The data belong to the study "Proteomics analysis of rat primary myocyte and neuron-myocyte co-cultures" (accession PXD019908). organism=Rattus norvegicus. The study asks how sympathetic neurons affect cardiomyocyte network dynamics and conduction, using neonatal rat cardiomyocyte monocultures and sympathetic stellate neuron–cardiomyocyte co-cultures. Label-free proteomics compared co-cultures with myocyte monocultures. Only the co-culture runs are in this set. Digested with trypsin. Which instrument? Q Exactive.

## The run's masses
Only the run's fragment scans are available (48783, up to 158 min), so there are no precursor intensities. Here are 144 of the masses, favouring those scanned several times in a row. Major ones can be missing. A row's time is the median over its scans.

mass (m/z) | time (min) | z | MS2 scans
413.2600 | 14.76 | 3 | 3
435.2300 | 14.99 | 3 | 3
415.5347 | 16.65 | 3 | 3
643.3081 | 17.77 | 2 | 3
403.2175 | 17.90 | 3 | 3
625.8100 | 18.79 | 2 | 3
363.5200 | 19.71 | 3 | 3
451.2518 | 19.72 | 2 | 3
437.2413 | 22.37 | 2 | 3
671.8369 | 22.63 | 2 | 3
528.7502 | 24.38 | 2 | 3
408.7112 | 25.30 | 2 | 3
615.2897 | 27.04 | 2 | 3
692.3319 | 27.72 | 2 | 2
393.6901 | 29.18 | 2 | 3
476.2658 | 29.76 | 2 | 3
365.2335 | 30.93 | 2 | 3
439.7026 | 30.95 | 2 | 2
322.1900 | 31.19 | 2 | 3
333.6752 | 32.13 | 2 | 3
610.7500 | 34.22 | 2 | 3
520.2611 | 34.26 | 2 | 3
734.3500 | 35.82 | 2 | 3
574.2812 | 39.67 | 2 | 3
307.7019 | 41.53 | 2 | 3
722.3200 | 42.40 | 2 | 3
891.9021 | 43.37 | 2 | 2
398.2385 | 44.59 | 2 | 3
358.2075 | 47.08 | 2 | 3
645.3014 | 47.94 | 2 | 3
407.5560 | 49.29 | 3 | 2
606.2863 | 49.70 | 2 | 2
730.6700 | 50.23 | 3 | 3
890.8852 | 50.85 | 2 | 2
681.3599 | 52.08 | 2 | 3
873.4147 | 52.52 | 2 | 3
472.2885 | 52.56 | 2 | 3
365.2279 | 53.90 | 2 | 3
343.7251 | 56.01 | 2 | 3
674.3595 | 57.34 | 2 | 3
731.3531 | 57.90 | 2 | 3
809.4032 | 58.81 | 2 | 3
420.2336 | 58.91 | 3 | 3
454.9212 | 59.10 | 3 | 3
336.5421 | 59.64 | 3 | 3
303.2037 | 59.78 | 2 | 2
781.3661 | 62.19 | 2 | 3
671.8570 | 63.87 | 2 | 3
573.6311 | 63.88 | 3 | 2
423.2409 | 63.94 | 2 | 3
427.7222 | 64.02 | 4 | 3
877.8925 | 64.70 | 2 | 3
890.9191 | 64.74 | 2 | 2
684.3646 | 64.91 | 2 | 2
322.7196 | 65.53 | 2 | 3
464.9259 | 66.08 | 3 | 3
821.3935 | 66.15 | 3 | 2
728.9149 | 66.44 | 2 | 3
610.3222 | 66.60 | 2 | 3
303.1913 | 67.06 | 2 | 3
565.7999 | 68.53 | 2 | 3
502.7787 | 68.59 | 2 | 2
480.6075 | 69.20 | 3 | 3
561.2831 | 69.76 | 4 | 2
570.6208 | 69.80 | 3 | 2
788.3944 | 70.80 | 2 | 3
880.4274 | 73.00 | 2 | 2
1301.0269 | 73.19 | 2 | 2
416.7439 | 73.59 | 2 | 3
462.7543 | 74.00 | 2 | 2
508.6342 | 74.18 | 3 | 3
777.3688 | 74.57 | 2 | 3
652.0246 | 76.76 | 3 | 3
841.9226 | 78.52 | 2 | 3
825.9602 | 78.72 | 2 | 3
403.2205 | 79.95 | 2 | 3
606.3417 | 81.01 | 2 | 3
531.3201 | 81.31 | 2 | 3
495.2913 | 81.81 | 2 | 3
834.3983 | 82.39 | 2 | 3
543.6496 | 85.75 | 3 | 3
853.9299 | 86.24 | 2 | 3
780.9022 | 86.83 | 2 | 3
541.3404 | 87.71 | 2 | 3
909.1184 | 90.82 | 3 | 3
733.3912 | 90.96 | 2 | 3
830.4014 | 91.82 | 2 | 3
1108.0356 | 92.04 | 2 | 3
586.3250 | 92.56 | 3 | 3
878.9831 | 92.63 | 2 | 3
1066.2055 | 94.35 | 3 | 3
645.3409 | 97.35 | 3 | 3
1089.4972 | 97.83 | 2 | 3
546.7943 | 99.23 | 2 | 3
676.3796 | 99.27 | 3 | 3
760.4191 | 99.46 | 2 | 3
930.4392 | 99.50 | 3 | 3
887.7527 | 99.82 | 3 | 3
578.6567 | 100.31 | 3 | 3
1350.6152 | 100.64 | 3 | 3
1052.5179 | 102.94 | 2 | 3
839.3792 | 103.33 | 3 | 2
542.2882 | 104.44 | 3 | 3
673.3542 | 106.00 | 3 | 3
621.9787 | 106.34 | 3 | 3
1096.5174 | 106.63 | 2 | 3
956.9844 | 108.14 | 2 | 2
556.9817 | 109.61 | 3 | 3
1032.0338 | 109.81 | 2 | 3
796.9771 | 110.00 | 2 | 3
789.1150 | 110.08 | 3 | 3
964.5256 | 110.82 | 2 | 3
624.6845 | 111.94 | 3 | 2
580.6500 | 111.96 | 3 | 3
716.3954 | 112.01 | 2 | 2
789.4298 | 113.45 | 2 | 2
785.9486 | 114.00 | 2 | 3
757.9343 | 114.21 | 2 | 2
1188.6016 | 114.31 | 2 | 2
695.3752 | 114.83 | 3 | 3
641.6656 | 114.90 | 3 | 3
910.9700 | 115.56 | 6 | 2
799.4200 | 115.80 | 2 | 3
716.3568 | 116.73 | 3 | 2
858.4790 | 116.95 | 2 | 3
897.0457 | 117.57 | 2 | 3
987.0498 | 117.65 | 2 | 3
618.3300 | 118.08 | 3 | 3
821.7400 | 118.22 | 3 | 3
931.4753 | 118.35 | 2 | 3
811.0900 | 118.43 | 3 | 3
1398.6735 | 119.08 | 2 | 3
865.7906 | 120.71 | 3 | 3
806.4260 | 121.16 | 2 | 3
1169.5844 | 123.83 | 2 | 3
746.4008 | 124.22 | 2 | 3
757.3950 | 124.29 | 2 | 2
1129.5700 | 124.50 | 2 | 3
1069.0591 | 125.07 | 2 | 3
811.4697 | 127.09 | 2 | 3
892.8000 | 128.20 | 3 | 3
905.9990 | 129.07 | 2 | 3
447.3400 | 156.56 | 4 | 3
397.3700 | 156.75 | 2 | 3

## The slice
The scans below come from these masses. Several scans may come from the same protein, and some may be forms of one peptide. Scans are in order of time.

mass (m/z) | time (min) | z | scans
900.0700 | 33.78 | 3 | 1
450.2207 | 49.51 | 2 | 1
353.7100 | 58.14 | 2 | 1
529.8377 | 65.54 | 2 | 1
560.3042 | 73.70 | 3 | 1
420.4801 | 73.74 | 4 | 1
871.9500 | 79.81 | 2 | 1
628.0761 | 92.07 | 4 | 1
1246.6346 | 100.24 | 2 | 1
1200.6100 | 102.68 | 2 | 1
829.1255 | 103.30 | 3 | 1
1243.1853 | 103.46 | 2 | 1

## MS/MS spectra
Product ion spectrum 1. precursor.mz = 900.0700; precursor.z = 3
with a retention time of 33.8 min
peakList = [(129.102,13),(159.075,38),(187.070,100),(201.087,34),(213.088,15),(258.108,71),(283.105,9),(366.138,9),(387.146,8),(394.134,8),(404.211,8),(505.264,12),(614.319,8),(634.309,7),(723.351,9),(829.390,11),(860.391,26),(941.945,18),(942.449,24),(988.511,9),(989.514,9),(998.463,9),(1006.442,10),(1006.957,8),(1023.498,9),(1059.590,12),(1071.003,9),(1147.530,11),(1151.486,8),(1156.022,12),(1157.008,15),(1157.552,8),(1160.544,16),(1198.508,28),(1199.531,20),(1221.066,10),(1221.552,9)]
Ion assignments: {"y3": 404.211, "y4": 505.264, "y5": 634.309, "y8": 989.514, "y15^2": 829.390, "y17^2": 942.449, "y18^2": 1006.957, "y20^2": 1071.003, "y23^2": 1221.066, "b2": 187.070, "b3": 258.108, "b4": 387.146, "y1-18": 129.102, "y18-17^2": 998.463, "y22-18^2": 1147.530, "a2": 159.075, "int. AE": 201.087}
Suggested sequence: DAAEGNGAEPEARPGDGDK[Formyl]AKETQEK (confidence 20%); or DAAEGNGAEPEARPGDGDKAK[Formyl]ETQEK (confidence 20%)
The doubt is over which residue is modified.
Source protein: Glucosidase II alpha subunit (Ganab, D3ZAN3), if the peptide is right

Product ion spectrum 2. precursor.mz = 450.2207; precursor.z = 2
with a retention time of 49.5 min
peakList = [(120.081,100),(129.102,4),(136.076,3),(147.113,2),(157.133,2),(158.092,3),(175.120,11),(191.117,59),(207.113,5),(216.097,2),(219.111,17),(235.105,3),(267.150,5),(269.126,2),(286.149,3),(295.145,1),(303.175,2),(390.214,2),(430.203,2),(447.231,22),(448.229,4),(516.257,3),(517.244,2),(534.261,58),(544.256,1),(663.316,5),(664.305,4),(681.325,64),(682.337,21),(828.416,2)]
Ion assignments: {"y1": 175.120, "y2": 303.175, "y3": 390.214, "y4": 447.231, "y5": 534.261, "y6": 681.325, "y7": 828.416, "b2": 219.111, "y1-17": 158.092, "y2-17": 286.149, "y4-17": 430.203, "y5-18": 516.257, "y5-17": 517.244, "y6-18": 663.316, "y6-17": 664.305, "a2": 191.117, "int. FS-28": 207.113, "int. SQ": 216.097, "int. FS": 235.105, "int. FF-28": 267.150, "int. FF": 295.145, "imm. F": 120.081}
Suggested sequence: AFFSGSQR (confidence 99%)
Source protein: Glucosidase II alpha subunit (Ganab, D3ZAN3)

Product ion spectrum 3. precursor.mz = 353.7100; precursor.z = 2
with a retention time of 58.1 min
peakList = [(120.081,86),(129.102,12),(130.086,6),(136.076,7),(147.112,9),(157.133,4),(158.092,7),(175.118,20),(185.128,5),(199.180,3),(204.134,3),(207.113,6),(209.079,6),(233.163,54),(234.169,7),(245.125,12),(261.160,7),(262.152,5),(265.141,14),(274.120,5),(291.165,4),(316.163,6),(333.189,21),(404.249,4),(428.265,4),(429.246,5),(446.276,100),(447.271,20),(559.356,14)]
Ion assignments: {"y1": 147.112, "y2": 204.134, "y4": 404.249, "y1-18": 129.102, "y1-17": 130.086}
Suggested sequence: KSSSLGK (confidence 90%)
Source protein: Marker of proliferation Ki-67 (Mki67, D4A0Y6)

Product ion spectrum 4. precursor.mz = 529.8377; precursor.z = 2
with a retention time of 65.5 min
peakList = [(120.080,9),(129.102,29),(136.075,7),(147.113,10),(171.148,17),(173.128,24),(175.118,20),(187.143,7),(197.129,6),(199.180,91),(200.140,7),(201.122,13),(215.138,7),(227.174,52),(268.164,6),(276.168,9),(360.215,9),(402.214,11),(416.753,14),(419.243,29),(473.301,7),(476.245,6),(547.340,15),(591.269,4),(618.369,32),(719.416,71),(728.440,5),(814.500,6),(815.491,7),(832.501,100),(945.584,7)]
Ion assignments: {"y1": 175.118, "y5": 618.369, "y6": 719.416, "y6^2": 360.215, "y7": 832.501, "y7^2": 416.753, "y8": 945.584, "b2": 227.174, "y3-17": 402.214, "a2": 199.180, "int. LT-28": 187.143, "int. LT-18": 197.129, "int. AK": 200.140, "int. LT": 215.138, "imm. F": 120.080}
Suggested sequence: IILTAKPFR (confidence 99%)
Source protein: Glucosidase II alpha subunit (Ganab, D3ZAN3)

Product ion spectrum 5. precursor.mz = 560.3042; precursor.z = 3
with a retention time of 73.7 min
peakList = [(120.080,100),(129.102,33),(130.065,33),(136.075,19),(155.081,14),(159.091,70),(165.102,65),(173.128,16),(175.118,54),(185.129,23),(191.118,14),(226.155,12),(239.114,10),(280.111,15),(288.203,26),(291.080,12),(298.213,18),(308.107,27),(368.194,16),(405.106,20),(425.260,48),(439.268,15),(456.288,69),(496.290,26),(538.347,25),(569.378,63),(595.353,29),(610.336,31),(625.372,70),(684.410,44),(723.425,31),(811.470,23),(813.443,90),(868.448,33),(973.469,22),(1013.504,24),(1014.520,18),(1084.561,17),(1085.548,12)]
Ion assignments: {"y1": 175.118, "y2": 288.203, "y3": 425.260, "y4": 538.347, "y5": 625.372, "y6": 811.470, "y8": 1013.504, "y9": 1084.561, "b2": 226.155, "b5": 496.290, "b6": 595.353, "b9": 868.448, "int. PGVN": 368.194, "imm. W": 159.091}
Suggested sequence: KPGVNVASDWSIHLR (confidence 99%)
Source protein: Glucosidase II alpha subunit (Ganab, D3ZAN3)
Probable co-eluting peptide: FC[Carbamidomethyl]EDLPALR, 2+, precursor 560.77. Ions: b2 308.107, y4 456.288, y5 569.378, y7 813.443, y8 973.469

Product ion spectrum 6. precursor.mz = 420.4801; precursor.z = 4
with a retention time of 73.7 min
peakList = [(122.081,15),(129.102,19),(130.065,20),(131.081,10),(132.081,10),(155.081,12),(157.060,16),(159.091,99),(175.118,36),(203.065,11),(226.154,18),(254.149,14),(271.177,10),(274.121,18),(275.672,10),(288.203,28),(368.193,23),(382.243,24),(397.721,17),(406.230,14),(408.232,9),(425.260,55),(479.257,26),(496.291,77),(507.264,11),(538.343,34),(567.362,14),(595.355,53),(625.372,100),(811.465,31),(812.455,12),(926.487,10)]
The same neutral mass as scan 5, at another charge and at about the same time. The peaks in common include that scan's b2, b5, b6, y1, y2, y3, y4 and y5.
Ion assignments: {"y1": 175.118, "y2": 288.203, "y3": 425.260, "y4": 538.343, "y5": 625.372, "y6^2": 406.230, "y7": 926.487, "y8^2": 507.264, "b2": 226.154, "b4": 382.243, "b5": 496.291, "b6": 595.355, "y2-17": 271.177, "y3-17": 408.232, "y6-17^2": 397.721, "b5-17": 479.257, "a6": 567.362, "int. PG": 155.081, "int. SD": 203.065, "int. PGV": 254.149, "int. PGVN": 368.193, "imm. W": 159.091}
Suggested sequence: KPGVNVASDWSIHLR (confidence 99%)
Source protein: Glucosidase II alpha subunit (Ganab, D3ZAN3)

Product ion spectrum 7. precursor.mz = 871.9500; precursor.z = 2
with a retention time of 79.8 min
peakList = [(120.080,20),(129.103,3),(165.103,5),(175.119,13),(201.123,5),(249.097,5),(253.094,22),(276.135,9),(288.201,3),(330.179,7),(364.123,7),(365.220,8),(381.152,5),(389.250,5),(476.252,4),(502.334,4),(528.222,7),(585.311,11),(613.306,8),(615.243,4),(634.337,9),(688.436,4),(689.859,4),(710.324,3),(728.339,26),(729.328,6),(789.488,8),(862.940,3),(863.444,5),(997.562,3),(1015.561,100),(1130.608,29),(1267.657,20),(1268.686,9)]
Ion assignments: {"y1": 175.119, "y2": 288.201, "y3": 389.250, "y4": 502.334, "y6": 688.436, "y7": 789.488, "y9": 1015.561, "y10": 1130.608, "y11": 1267.657, "y11^2": 634.337, "b2": 201.123, "b4": 476.252, "b5": 613.306, "b6": 728.339, "y9-18": 997.562, "y12-17^2": 689.859, "b3-18": 330.179, "b6-18": 710.324, "a5": 585.311, "prec-18^2": 862.940, "prec-17^2": 863.444, "int. HD": 253.094, "int. FQ": 276.135, "int. QHD": 381.152, "int. FQHD": 528.222, "imm. F": 120.080}
Suggested sequence: LSFQHDPETSVLTLR (confidence 90%)
Source protein: Glucosidase II alpha subunit (Ganab, D3ZAN3)

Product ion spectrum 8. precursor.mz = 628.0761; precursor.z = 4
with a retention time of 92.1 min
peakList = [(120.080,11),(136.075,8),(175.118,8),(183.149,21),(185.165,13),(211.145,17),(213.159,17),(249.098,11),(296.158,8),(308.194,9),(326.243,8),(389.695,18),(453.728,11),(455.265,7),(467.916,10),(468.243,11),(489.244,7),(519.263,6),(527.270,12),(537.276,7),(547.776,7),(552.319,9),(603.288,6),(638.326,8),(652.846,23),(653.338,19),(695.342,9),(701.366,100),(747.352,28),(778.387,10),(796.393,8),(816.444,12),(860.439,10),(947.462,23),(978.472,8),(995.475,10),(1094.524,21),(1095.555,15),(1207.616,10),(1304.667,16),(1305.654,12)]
Ion assignments: {"y1": 175.118, "y4": 527.270, "y6": 747.352, "y7": 860.439, "y8": 947.462, "y9": 1094.524, "y9^2": 547.776, "y10": 1207.616, "y11": 1304.667, "y11^2": 652.846, "y12^2": 701.366, "y12^3": 467.916, "b5": 537.276, "b6": 638.326, "b7": 695.342, "b8": 796.393, "b10": 995.475, "b2-17": 249.098, "b5-18": 519.263, "b8-18": 778.387, "b8-18^2": 389.695, "b9-18^2": 453.728, "b10-17": 978.472, "b10-18^2": 489.244, "b16-18^2": 816.444, "int. LP-28": 183.149, "int. LP": 211.145, "int. LPP": 308.194, "int. PPLF": 455.265, "imm. F": 120.080, "imm. Y": 136.075}
Suggested sequence: QHASLTGTQALPPLFSLGYHQSR (confidence 99%)
Source protein: Glucosidase II alpha subunit (Ganab, D3ZAN3)

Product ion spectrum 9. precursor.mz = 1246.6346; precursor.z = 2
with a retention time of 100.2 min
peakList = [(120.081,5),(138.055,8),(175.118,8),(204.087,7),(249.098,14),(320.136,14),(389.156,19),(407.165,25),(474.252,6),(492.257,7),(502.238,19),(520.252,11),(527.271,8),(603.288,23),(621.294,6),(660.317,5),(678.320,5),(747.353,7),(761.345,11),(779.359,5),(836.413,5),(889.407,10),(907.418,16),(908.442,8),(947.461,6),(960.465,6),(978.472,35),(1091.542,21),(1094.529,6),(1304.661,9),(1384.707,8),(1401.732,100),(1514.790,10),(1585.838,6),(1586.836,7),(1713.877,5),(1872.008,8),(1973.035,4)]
Relative to scan 8, the neutral mass is about 17.02 Da lighter. The peaks in common include that scan's y1, y4, y6, y8, y9 and y11. Shifted by that mass: scan 8's b5 to 520.252, b6 to 621.294, b7 to 678.320, b8 to 779.359, b10 to 978.472.
Ion assignments: {"y1": 175.118, "y4": 527.271, "y6": 747.353, "y8": 947.461, "y9": 1094.529, "y11": 1304.661, "y12": 1401.732, "y13": 1514.790, "y14": 1585.838, "y15": 1713.877, "y17": 1872.008, "y18": 1973.035, "b2": 249.098, "b3": 320.136, "b4": 407.165, "b5": 520.252, "b6": 621.294, "b7": 678.320, "b8": 779.359, "b9": 907.418, "b10": 978.472, "b11": 1091.542, "y12-17": 1384.707, "b4-18": 389.156, "b5-18": 502.238, "b6-18": 603.288, "b7-18": 660.317, "b8-18": 761.345, "b9-18": 889.407, "b10-18": 960.465, "a5": 492.257, "imm. F": 120.081, "y14+i": 1586.836}
Suggested sequence: [Gln->pyro-Glu]-QHASLTGTQALPPLFSLGYHQSR (confidence 99%)
Source protein: Glucosidase II alpha subunit (Ganab, D3ZAN3)

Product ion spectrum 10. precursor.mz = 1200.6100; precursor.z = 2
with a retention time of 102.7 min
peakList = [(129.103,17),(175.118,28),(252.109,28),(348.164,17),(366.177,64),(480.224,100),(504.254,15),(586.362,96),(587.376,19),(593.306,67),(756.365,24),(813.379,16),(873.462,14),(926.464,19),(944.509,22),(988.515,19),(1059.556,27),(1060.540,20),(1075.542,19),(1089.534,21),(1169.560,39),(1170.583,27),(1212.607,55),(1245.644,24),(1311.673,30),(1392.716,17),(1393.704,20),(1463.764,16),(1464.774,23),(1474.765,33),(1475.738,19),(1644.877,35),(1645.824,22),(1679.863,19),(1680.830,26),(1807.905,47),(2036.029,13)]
Ion assignments: {"y1": 175.118, "y5": 586.362, "y8": 873.462, "y9": 944.509, "y10": 1075.542, "y11": 1212.607, "y12": 1311.673, "y13": 1474.765, "y15": 1644.877, "y16": 1807.905, "b3": 366.177, "b4": 480.224, "b5": 593.306, "b6": 756.365, "b7": 813.379, "b8": 926.464, "b9": 1089.534, "b3-18": 348.164, "b10-18": 1170.583, "int. HN": 252.109}
Suggested sequence: DIHNIYGLYVHMATADGLIQR (confidence 99%)
Source protein: Glucosidase II alpha subunit (Ganab, D3ZAN3)

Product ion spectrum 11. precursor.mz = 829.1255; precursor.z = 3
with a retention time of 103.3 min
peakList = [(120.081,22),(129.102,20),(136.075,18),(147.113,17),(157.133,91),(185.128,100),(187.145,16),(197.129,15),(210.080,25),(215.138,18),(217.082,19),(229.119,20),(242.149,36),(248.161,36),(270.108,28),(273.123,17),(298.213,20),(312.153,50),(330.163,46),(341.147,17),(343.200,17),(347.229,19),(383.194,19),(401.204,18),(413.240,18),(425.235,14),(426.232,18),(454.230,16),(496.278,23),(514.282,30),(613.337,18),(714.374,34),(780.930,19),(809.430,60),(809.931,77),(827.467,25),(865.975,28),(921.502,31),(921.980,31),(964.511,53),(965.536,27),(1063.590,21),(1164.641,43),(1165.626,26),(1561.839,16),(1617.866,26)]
Ion assignments: {"y1": 147.113, "y2": 248.161, "y3": 347.229, "y5": 613.337, "y6": 714.374, "y7": 827.467, "y8": 964.511, "y9": 1063.590, "y10": 1164.641, "y14^2": 780.930, "y15": 1617.866, "y15^2": 809.430, "y16^2": 865.975, "b2": 185.128, "b3": 298.213, "b4": 413.240, "b5": 514.282, "y1-18": 129.102, "y17-17^2": 921.502, "b5-18": 496.278, "a2": 157.133, "int. TL-28": 187.145, "int. TL-18": 197.129, "int. TL": 215.138, "int. DT": 217.082, "int. LD": 229.119, "int. LQ": 242.149, "int. GPD": 270.108, "int. GPDA": 341.147, "int. TLQ": 343.200, "int. LGPD": 383.194, "int. DALT": 401.204, "y15^2+i": 809.931}
Suggested sequence: ALLDTLQLGPDALTVHLTHEVTK (confidence 99%)
Source protein: Glucosidase II alpha subunit (Ganab, D3ZAN3)

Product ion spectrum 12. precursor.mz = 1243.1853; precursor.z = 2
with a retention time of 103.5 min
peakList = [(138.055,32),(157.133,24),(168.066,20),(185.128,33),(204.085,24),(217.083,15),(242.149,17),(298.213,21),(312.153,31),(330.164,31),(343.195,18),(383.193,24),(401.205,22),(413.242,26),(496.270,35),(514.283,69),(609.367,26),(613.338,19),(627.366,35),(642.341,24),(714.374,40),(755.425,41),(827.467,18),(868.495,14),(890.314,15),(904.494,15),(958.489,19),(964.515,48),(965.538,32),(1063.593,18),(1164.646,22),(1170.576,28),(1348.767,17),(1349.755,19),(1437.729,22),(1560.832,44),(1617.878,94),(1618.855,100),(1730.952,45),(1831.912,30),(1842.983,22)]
Same neutral mass as scan 11, in a different charge state and at about the same time. The peaks in common include scan 11's b5, y5, y6, y7, y8, y9, y10 and y15.
Ion assignments: {"y5": 613.338, "y6": 714.374, "y7": 827.467, "y8": 964.515, "y9": 1063.593, "y10": 1164.646, "y12": 1348.767, "y14": 1560.832, "y15": 1617.878, "y16": 1730.952, "b2": 185.128, "b3": 298.213, "b4": 413.242, "b5": 514.283, "b6": 627.366, "b7": 755.425, "b5-18": 496.270, "b6-18": 609.367, "a2": 157.133, "int. DT": 217.083, "int. LQ": 242.149, "int. LDT": 330.164, "int. LGPD": 383.193, "int. DALT": 401.205}
Suggested sequence: ALLDTLQLGPDALTVHLTHEVTK (confidence 99%)
Source protein: Glucosidase II alpha subunit (Ganab, D3ZAN3)

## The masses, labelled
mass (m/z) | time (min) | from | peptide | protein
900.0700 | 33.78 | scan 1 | DAAEGNGAEPEARPGDGDK[Formyl]AKETQEK (only a guess) | Ganab, if the peptide is right
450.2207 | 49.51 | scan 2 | AFFSGSQR | Ganab
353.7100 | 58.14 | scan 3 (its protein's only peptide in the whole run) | KSSSLGK | Mki67 (rests on one peptide)
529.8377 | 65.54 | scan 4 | IILTAKPFR | Ganab
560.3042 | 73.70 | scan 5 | KPGVNVASDWSIHLR | Ganab
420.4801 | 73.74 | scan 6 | KPGVNVASDWSIHLR | Ganab
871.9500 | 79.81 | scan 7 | LSFQHDPETSVLTLR | Ganab
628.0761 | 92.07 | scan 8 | QHASLTGTQALPPLFSLGYHQSR | Ganab
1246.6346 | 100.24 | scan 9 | [Gln->pyro-Glu]-QHASLTGTQALPPLFSLGYHQSR | Ganab
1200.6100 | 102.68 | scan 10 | DIHNIYGLYVHMATADGLIQR | Ganab
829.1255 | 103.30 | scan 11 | ALLDTLQLGPDALTVHLTHEVTK | Ganab
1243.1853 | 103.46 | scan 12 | ALLDTLQLGPDALTVHLTHEVTK | Ganab

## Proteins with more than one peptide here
- Scans 2, 4, 5, 6, 7, 8, 9, 10, 11 and 12: 7 peptides of Glucosidase II alpha subunit (Ganab, D3ZAN3). These scans cover residues 62-84, 149-157, 400-422, 592-612, 625-632 and 937-966 of its 966 residues. Scan 1 may belong here too.